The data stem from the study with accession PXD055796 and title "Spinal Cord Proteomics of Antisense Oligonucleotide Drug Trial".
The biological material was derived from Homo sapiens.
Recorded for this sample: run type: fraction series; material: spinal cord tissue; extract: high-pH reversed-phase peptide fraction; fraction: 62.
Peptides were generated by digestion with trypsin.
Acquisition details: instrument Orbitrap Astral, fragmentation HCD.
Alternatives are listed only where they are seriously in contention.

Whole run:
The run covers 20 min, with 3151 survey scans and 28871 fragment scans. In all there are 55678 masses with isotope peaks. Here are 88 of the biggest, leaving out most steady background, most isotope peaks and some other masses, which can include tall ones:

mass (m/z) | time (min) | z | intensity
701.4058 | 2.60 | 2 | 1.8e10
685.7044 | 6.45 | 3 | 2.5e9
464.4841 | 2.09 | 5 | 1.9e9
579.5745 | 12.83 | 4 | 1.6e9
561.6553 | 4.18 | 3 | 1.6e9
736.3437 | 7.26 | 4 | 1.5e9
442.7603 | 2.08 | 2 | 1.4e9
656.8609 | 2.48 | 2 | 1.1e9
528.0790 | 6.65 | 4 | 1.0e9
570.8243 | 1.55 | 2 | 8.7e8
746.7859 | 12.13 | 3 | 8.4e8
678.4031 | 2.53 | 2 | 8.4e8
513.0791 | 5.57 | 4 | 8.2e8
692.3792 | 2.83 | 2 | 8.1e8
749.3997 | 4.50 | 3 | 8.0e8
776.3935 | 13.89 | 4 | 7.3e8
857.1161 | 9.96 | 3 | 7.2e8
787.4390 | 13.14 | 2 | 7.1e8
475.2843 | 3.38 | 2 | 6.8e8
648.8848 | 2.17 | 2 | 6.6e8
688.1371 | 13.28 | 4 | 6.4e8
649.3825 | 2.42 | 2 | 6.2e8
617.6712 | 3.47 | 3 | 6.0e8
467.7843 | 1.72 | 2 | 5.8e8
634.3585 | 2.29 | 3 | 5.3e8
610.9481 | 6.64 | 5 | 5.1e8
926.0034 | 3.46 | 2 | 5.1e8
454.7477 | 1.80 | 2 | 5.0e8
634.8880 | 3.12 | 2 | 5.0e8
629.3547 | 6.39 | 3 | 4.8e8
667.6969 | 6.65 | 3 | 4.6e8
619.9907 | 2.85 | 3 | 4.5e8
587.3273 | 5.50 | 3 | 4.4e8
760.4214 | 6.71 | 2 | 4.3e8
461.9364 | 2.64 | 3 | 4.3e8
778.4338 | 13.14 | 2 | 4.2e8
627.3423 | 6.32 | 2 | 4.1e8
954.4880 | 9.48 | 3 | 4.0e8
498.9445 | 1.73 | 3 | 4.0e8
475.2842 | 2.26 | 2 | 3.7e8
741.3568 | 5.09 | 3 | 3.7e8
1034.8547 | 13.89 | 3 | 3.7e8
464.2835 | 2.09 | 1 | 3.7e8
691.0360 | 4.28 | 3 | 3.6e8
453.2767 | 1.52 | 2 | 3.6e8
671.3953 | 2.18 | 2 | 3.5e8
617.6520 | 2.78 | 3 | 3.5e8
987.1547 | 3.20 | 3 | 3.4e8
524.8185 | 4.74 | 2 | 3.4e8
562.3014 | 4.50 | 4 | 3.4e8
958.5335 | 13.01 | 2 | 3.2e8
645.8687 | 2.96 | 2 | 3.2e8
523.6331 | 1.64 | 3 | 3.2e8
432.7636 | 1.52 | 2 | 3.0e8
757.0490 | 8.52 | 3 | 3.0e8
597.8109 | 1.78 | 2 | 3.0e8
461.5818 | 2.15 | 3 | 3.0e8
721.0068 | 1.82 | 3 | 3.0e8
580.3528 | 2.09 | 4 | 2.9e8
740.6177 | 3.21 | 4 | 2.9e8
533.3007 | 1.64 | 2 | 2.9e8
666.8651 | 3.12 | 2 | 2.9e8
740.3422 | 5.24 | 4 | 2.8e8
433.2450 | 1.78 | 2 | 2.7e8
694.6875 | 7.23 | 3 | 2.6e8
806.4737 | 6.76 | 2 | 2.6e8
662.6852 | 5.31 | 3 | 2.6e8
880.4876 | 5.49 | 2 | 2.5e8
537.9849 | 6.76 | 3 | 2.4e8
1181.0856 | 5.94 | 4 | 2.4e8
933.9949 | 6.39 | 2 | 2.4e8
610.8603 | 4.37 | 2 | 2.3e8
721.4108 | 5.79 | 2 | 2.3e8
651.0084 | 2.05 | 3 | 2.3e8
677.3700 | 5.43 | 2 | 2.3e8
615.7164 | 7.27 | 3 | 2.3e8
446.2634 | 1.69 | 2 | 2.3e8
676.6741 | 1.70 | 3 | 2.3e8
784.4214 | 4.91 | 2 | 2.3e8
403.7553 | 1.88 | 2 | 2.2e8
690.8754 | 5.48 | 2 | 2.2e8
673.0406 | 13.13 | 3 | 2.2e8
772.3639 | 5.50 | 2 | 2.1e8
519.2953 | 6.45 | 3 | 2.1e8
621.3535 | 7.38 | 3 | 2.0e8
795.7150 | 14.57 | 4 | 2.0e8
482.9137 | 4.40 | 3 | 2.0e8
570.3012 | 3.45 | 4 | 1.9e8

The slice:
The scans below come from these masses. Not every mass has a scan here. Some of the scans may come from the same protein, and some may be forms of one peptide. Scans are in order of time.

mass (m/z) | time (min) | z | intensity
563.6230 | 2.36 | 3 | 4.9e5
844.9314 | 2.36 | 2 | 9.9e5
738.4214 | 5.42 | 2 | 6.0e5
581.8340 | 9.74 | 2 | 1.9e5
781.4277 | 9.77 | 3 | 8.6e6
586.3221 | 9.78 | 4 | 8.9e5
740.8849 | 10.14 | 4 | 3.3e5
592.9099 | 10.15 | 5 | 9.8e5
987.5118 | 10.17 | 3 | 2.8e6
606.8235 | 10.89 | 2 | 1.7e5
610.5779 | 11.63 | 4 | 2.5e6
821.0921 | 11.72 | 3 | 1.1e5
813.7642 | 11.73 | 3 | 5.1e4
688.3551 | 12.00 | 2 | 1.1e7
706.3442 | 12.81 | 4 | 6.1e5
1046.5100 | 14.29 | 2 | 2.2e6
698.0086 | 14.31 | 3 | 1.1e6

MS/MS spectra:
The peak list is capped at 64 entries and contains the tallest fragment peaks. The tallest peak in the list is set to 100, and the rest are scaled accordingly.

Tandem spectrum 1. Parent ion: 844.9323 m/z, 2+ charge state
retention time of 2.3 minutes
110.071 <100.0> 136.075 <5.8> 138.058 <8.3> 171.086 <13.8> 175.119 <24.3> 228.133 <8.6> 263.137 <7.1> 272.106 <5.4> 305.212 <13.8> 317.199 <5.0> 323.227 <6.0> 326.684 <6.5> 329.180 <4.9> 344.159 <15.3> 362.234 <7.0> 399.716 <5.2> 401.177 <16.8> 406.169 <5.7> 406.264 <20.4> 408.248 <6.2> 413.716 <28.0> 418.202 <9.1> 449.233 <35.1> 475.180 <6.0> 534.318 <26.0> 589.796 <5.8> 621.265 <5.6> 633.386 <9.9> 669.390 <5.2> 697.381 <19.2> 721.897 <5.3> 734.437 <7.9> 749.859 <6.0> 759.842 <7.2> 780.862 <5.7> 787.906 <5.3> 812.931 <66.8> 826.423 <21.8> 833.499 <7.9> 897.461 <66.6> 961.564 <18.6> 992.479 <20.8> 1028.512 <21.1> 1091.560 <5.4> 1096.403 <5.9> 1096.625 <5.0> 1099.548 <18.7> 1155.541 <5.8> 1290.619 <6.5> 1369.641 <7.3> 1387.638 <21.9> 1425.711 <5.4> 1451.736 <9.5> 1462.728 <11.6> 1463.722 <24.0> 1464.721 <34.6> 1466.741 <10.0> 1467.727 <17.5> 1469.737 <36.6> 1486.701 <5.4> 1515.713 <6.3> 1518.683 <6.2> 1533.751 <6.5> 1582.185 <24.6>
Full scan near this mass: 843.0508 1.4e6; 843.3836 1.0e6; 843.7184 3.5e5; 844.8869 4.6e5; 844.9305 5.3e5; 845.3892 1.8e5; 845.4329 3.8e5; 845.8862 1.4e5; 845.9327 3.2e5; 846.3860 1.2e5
Peak identities:
136.08,immonium Y
175.12,y1
305.21,whole tag
401.18,y3-17
406.26,b1
418.20,y3
534.32,b2
633.39,b3
734.44,b4
812.93,prec-64^2+
833.50,b5
961.56,b6
992.48,y8-64
1155.54,y9
Ranking: {"[+304.2071]-TQVTVQYM[+15.9949]QDR": "99%"}
From: S-adenosylmethionine synthase isoform type-2 (MAT2A, P31153)

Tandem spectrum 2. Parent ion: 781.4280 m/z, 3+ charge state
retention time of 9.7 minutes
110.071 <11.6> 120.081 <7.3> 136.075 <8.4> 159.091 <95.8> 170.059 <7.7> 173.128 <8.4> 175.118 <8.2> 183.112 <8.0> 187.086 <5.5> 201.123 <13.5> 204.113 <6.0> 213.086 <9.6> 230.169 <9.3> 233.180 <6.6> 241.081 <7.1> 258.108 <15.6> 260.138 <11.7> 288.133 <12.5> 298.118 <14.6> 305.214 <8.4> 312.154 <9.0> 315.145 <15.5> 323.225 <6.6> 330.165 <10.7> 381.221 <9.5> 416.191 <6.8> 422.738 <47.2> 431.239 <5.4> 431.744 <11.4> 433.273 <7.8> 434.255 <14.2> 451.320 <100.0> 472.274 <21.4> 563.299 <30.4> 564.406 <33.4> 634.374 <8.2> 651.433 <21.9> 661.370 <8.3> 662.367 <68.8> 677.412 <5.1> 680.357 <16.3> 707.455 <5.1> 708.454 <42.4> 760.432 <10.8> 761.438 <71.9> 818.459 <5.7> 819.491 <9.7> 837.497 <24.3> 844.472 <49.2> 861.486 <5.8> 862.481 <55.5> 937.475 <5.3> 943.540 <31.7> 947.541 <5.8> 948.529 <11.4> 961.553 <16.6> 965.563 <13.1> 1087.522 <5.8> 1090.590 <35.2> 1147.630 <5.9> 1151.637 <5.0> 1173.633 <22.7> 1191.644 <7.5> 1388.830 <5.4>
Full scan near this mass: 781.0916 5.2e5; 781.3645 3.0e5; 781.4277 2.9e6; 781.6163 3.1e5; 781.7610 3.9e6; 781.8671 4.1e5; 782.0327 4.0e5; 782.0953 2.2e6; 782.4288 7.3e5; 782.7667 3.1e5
Peak identities:
159.09,immonium W
173.13,internal VT-28
183.11,internal VT-18
201.12,internal VT
258.11,internal QE
260.14,internal TW-28
288.13,internal TW
305.21,whole tag
312.15,internal TVE-18
315.15,internal WQ
330.17,internal TVE
416.19,internal TWQ
434.26,b1
451.32,y1
563.30,b2
564.41,y2
634.37,a3
651.43,y3
662.37,b3
708.45,y4
761.44,b4
819.49,y5-18
837.50,y5
844.47,b5-18
862.48,b5
943.54,b6-18
947.54,y6-18
948.53,y6-17
961.55,b6
965.56,y6
1090.59,b7
1151.64,y7
1173.63,b8-18
1191.64,b8
Ranking: {"[+304.2071]-EEVVTVETWQEGSLK[+304.2071]": "99%"}
From: Glutathione S-transferase P (GSTP1, P09211)

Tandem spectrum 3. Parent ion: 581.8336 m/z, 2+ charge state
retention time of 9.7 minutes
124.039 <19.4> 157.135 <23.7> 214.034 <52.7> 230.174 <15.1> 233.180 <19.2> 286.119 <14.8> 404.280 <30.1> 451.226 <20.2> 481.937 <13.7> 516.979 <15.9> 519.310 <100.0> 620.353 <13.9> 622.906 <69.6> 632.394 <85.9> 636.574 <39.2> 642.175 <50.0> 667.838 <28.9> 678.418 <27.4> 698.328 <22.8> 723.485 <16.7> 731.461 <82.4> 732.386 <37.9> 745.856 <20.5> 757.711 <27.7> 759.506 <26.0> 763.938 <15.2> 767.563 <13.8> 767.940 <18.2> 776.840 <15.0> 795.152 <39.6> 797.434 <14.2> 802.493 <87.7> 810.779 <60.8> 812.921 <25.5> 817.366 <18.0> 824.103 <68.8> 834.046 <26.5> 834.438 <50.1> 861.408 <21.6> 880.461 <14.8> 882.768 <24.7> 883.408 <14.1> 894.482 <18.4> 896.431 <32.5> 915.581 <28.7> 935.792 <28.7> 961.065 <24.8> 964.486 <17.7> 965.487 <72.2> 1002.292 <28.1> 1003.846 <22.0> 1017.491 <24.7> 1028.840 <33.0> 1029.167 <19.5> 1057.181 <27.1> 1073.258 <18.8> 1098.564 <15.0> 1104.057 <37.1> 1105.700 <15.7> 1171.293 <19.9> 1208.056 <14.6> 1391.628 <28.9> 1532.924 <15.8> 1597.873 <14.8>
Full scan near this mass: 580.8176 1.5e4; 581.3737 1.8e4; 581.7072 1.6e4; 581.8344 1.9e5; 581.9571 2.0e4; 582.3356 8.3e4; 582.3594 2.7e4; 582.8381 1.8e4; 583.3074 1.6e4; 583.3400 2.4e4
Peak identities:
404.28,b1
519.31,b2
632.39,b3
731.46,b4
802.49,b5
915.58,b6
Ranking: {"[+304.2071]-VDIVAIND": "95%"}
From: Glyceraldehyde-3-phosphate dehydrogenase (GAPDH, P04406)

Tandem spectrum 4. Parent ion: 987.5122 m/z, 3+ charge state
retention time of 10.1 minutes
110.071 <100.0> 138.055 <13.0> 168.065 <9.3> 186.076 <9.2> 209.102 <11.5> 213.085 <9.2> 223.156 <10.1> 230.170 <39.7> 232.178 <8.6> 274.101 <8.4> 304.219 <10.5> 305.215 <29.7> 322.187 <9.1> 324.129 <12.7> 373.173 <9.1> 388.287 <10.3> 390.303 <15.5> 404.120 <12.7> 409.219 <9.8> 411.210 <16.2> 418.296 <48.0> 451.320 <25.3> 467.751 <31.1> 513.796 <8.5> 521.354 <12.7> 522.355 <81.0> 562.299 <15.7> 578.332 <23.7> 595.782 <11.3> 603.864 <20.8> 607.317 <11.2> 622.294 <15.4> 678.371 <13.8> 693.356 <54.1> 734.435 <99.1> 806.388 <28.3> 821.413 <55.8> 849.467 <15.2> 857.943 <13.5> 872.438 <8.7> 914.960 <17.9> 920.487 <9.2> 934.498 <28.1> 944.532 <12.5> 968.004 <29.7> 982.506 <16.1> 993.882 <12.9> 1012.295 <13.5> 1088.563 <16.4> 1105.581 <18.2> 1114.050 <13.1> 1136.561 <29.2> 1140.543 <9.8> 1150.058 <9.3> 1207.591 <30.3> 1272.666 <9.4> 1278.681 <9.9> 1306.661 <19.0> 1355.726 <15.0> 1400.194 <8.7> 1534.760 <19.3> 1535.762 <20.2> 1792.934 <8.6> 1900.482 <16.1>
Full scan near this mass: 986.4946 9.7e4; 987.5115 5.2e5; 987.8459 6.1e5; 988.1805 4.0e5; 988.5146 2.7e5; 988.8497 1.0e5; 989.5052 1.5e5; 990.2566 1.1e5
Peak identities:
110.07,immonium H
209.10,internal AH
213.09,internal DP
274.10,internal SDA
305.22,whole tag
322.19,internal AHL
324.13,internal DAH
373.17,internal SDAV
390.30,a1
404.12,internal C[+57.0215]DQ
418.30,b1
451.32,y1
522.36,y2
578.33,b2
678.37,y9^2+
693.36,b3
734.44,y4
821.41,b4
849.47,y5
934.50,b5
1088.56,y7-17
1105.58,y7
1114.05,b17^2+
1136.56,b7
1207.59,b8
1306.66,b9
1355.73,y9
1534.76,b11
1535.76,b11 isotope
Ranking: {"[+304.2071]-IC[+57.0215]DQISDAVLDAHLQQDPDAK[+304.2071]": "99%"}
From: S-adenosylmethionine synthase isoform type-2 (MAT2A, P31153)

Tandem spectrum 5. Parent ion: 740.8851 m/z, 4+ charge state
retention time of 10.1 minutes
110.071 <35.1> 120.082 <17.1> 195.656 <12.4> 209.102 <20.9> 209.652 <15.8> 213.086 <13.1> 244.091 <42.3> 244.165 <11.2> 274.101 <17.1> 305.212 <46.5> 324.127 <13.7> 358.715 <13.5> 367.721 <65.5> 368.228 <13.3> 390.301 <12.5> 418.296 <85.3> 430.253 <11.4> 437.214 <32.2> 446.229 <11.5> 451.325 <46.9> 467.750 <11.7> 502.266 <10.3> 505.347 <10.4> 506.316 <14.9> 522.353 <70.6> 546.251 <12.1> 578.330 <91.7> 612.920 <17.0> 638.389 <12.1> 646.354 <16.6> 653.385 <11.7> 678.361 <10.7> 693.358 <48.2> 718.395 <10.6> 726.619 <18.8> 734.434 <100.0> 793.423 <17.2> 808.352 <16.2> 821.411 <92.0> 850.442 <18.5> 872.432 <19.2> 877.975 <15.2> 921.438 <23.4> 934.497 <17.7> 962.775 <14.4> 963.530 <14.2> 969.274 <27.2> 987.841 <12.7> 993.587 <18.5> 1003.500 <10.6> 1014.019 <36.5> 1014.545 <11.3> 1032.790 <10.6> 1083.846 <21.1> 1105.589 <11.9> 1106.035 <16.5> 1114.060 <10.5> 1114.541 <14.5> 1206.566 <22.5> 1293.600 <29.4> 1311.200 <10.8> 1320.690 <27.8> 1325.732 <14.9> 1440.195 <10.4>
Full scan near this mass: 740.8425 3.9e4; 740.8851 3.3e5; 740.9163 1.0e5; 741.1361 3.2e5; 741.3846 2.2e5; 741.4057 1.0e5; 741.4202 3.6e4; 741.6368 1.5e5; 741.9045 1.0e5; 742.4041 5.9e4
Same neutral mass as scan 4, at another charge and at about the same time. The peaks in common include scan 4's b4, b5, b17^2+, y1, y2, y4, y7 and y9^2+.
Peak identities:
110.07,immonium H
209.10,internal AH
213.09,internal DP
244.09,internal DQ
274.10,internal SDA
305.21,whole tag
324.13,internal DAH
358.72,y4-18^2+
367.72,y4^2+
390.30,a1
418.30,b1
437.21,internal LDAH
451.33,y1
522.35,y2
578.33,b2
678.36,y9^2+
693.36,b3
734.43,y4
793.42,a4
821.41,b4
934.50,b5
1014.02,y16^2+
1105.59,y7
1114.06,b17^2+
Ranking: {"[+304.2071]-IC[+57.0215]DQISDAVLDAHLQQDPDAK[+304.2071]": "99%"}
From: S-adenosylmethionine synthase isoform type-2 (MAT2A, P31153)

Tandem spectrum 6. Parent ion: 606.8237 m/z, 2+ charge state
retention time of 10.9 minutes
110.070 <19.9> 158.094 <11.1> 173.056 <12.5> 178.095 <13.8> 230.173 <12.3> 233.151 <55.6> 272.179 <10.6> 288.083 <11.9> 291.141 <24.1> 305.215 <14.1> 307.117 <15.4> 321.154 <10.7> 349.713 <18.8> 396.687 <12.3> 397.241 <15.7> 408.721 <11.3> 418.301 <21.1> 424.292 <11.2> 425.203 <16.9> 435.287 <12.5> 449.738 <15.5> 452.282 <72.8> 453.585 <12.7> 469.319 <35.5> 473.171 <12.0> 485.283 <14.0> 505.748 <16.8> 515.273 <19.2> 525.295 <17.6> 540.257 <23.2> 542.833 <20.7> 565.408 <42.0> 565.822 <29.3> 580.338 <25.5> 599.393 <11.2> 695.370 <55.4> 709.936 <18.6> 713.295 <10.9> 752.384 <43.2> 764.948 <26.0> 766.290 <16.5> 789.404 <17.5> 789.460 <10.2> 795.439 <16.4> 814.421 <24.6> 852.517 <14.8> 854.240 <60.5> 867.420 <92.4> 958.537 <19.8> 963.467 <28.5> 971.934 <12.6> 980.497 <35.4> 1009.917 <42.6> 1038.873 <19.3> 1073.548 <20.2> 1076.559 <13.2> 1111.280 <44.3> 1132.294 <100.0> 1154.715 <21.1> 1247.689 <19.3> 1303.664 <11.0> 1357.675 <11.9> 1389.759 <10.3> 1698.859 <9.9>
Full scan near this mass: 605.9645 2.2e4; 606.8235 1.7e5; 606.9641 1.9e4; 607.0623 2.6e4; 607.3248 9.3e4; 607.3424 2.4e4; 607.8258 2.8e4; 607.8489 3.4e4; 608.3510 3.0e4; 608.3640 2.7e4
Peak identities:
233.15,y2
288.08,internal DGD
305.22,whole tag
424.29,a1
452.28,b1
580.34,b2
695.37,b3
752.38,b4
867.42,b5
963.47,b6-17
980.50,b6
Ranking: {"[+304.2071]-FQDGDLTL": "98%"}
From: Glutathione S-transferase P (GSTP1, P09211)

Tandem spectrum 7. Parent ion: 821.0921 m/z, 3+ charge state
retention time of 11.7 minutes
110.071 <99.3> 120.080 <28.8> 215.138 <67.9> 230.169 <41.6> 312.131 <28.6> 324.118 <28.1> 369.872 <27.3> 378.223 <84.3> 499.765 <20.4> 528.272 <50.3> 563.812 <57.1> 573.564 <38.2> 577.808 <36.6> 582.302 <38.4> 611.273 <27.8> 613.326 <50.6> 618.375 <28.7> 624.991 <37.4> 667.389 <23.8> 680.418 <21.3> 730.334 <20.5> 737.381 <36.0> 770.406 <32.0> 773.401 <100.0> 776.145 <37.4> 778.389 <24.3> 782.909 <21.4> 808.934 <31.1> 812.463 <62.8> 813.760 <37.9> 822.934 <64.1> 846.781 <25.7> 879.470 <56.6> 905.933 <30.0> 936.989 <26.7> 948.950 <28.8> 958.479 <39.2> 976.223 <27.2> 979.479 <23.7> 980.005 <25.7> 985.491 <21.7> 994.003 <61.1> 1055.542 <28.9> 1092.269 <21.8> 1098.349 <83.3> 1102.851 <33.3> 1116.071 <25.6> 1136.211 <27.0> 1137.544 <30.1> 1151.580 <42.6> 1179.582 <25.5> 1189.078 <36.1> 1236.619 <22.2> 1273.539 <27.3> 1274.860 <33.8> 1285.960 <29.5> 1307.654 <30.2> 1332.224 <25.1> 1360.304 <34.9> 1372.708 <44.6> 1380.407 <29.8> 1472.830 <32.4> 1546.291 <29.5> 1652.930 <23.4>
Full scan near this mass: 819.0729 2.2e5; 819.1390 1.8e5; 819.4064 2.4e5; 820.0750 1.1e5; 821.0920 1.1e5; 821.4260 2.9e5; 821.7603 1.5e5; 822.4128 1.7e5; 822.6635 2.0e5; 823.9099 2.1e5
Peak identities: none
Ranking: no confident match

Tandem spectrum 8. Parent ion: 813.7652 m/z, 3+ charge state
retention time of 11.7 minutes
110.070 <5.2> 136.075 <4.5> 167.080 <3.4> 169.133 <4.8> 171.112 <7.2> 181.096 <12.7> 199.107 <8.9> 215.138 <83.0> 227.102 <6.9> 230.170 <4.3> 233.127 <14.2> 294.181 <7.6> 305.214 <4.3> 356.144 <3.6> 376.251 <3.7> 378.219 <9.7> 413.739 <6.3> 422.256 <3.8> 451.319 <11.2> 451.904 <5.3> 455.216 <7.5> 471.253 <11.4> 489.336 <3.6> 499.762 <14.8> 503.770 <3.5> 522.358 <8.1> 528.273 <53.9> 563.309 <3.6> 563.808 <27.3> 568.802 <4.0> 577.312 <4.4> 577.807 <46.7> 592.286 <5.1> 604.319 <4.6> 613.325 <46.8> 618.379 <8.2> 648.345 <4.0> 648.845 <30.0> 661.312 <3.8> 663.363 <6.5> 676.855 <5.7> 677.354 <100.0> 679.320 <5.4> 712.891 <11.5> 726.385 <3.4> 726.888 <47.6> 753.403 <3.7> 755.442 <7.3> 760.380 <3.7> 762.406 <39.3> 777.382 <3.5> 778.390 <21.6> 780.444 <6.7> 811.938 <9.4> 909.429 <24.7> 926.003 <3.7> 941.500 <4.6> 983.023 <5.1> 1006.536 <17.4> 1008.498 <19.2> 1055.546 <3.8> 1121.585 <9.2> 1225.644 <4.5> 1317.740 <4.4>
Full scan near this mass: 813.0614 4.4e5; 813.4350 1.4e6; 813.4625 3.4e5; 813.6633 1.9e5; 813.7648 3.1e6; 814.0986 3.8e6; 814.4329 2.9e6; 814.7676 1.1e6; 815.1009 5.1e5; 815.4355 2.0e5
Peak identities:
110.07,immonium H
136.08,immonium Y
171.11,internal VA
215.14,y2
305.21,whole tag
376.25,b1
378.22,b4^2+
413.74,b5^2+
471.25,b6^2+
489.34,b2
499.76,b7^2+
528.27,b8^2+
568.80,b9-18^2+
577.81,b9^2+
604.32,b10-18^2+
613.33,b10^2+
618.38,b3
648.85,b11^2+
677.35,b12^2+
726.89,b13^2+
753.40,b14-18^2+
755.44,b4
762.41,b14^2+
811.94,b15^2+
926.00,b17^2+
941.50,b6
983.02,b18^2+
1055.55,b8
1225.64,b10
Ranking: {"[+304.2071]-AIEHADGGVAAGVAVLDNPYPV": "99%"}
From: Glutathione synthetase (GSS, P48637)

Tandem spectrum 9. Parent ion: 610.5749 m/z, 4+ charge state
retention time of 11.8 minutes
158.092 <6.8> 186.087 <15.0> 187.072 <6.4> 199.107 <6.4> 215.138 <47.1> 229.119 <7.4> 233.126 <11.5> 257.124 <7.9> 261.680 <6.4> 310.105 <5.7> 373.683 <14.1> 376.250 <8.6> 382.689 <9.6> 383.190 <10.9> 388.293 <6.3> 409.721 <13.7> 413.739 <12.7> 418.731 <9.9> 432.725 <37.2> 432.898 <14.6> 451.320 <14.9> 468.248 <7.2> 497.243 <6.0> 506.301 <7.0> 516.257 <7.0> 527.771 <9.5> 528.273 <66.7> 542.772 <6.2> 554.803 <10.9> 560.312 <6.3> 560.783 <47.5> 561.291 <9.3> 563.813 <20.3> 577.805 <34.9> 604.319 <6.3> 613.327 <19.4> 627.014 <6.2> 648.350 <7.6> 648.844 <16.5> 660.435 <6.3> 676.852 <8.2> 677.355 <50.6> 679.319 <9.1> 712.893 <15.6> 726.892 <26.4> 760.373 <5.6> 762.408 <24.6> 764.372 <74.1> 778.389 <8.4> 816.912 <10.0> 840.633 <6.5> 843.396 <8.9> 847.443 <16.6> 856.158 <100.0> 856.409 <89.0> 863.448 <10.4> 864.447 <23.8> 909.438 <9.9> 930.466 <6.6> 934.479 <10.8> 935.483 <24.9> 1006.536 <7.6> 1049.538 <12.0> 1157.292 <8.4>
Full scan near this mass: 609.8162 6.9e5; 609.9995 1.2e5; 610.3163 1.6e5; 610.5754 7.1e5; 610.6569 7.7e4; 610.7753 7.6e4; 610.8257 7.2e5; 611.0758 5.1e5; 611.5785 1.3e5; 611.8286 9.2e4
Same neutral mass as scan 8, at another charge and at about the same time. The peaks in common include that scan's b8^2+, b9^2+, b10^2+, b11^2+, b12^2+, b13^2+, b14^2+ and y2.
Peak identities:
215.14,y2
376.25,b1
413.74,b5^2+
528.27,b8^2+
577.81,b9^2+
604.32,b10-18^2+
613.33,b10^2+
648.84,b11^2+
677.36,b12^2+
726.89,b13^2+
762.41,b14^2+
Ranking: {"[+304.2071]-AIEHADGGVAAGVAVLDNPYPV": "90%"}
From: Glutathione synthetase (GSS, P48637)

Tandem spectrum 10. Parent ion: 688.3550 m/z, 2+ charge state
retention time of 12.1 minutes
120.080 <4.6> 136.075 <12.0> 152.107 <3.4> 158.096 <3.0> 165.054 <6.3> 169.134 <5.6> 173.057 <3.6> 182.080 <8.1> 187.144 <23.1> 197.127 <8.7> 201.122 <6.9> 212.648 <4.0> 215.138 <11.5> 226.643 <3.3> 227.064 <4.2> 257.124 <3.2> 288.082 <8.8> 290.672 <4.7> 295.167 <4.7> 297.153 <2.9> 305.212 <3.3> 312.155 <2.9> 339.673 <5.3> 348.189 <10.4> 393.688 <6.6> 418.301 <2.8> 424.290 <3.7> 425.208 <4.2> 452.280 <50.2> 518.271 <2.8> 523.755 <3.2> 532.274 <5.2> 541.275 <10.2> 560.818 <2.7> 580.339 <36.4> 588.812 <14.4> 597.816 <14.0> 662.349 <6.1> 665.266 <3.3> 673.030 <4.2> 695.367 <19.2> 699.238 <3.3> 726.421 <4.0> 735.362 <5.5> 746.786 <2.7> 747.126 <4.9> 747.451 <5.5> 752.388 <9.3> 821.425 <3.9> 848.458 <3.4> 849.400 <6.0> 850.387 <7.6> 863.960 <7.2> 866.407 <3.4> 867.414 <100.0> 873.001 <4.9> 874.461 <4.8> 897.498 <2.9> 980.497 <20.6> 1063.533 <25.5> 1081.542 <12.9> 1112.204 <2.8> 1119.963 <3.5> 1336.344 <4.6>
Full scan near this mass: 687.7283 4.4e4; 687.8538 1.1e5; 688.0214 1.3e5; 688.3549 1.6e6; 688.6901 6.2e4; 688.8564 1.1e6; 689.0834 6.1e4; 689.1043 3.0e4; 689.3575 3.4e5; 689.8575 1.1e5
Against scan 6, this peptide measures about 163.06 Da heavier. The peaks in common include that scan's b1, b2, b3, b4, b5 and b6.
Peak identities:
120.08,immonium F
136.08,immonium Y
173.06,internal DG
182.08,y1
187.14,internal LT-28
197.13,internal LT-18
215.14,internal LT
288.08,internal DGD
295.17,y2
305.21,whole tag
424.29,a1
452.28,b1
580.34,b2
695.37,b3
735.36,b4-17
752.39,b4
849.40,b5-18
850.39,b5-17
867.41,b5
980.50,b6
1063.53,b7-18
1081.54,b7
Ranking: {"[+304.2071]-FQDGDLTLY": "99%"}
From: Glutathione S-transferase P (GSTP1, P09211)

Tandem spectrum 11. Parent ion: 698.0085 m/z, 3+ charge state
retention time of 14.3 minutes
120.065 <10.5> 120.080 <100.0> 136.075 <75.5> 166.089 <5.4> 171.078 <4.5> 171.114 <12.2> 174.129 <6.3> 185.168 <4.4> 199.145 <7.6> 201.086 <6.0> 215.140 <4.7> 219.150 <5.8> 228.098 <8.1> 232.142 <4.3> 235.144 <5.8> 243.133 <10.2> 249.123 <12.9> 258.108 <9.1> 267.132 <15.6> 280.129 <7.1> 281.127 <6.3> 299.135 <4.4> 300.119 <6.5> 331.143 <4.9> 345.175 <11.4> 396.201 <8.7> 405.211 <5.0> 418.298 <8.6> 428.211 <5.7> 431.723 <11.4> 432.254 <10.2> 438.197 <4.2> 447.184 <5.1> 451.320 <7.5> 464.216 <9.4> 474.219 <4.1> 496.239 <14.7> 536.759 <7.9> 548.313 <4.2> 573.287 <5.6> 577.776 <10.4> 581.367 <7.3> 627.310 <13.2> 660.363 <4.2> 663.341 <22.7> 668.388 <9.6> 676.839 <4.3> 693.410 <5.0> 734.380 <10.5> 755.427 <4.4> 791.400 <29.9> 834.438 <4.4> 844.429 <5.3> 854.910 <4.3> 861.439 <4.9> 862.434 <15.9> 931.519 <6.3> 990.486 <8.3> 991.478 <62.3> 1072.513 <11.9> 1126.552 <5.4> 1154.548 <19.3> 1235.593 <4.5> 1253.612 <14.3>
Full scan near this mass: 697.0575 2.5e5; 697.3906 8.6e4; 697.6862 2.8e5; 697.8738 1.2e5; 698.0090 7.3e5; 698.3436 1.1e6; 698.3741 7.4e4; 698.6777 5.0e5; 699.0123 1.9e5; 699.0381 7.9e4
Peak identities:
120.07,y1
120.08,immonium F
136.08,immonium Y
199.15,internal VV
201.09,internal AE
249.12,y2-18
258.11,internal GAE
267.13,y2
345.18,internal STGV
405.21,y4-18
548.31,b2
663.34,b3
734.38,b4
791.40,b5
834.44,a6
844.43,b6-18
862.43,b6
991.48,b7
1126.55,a8
1154.55,b8
1235.59,b9-18
1253.61,b9
Ranking: {"[+304.2071]-WGDAGAEYVVESTGVFT": "99%"}
From: Glyceraldehyde-3-phosphate dehydrogenase (GAPDH, P04406)

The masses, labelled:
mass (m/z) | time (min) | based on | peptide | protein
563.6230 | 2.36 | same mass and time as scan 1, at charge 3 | [+304.2071]-TQVTVQYM[+15.9949]QDR | MAT2A
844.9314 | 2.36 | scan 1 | [+304.2071]-TQVTVQYM[+15.9949]QDR | MAT2A
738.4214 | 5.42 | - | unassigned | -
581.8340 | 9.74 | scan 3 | [+304.2071]-VDIVAIND | GAPDH
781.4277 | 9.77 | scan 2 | [+304.2071]-EEVVTVETWQEGSLK[+304.2071] | GSTP1
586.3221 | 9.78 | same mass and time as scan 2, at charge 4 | [+304.2071]-EEVVTVETWQEGSLK[+304.2071] | GSTP1
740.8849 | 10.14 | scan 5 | [+304.2071]-IC[+57.0215]DQISDAVLDAHLQQDPDAK[+304.2071] | MAT2A
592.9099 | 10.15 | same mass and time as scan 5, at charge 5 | [+304.2071]-IC[+57.0215]DQISDAVLDAHLQQDPDAK[+304.2071] | MAT2A
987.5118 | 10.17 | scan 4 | [+304.2071]-IC[+57.0215]DQISDAVLDAHLQQDPDAK[+304.2071] | MAT2A
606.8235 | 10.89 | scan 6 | [+304.2071]-FQDGDLTL | GSTP1
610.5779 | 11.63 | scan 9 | [+304.2071]-AIEHADGGVAAGVAVLDNPYPV | GSS
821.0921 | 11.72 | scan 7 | unassigned | -
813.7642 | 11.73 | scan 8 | [+304.2071]-AIEHADGGVAAGVAVLDNPYPV | GSS
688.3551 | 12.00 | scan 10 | [+304.2071]-FQDGDLTLY | GSTP1
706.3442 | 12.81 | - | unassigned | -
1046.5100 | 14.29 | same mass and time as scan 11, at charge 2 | [+304.2071]-WGDAGAEYVVESTGVFT | GAPDH
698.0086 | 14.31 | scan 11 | [+304.2071]-WGDAGAEYVVESTGVFT | GAPDH

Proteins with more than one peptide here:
- Scans 1, 4 and 5: 2 peptides of S-adenosylmethionine synthase isoform type-2 (MAT2A, P31153). These scans cover residues 33-53 and 182-192 of its 395 residues.
- Scans 2, 6 and 10: 3 peptides of Glutathione S-transferase P (GSTP1, P09211). These scans cover residues 31-45 and 56-64 of its 210 residues.
- Scans 3 and 11: 2 peptides of Glyceraldehyde-3-phosphate dehydrogenase (GAPDH, P04406). These scans cover residues 28-35 and 87-103 of its 335 residues.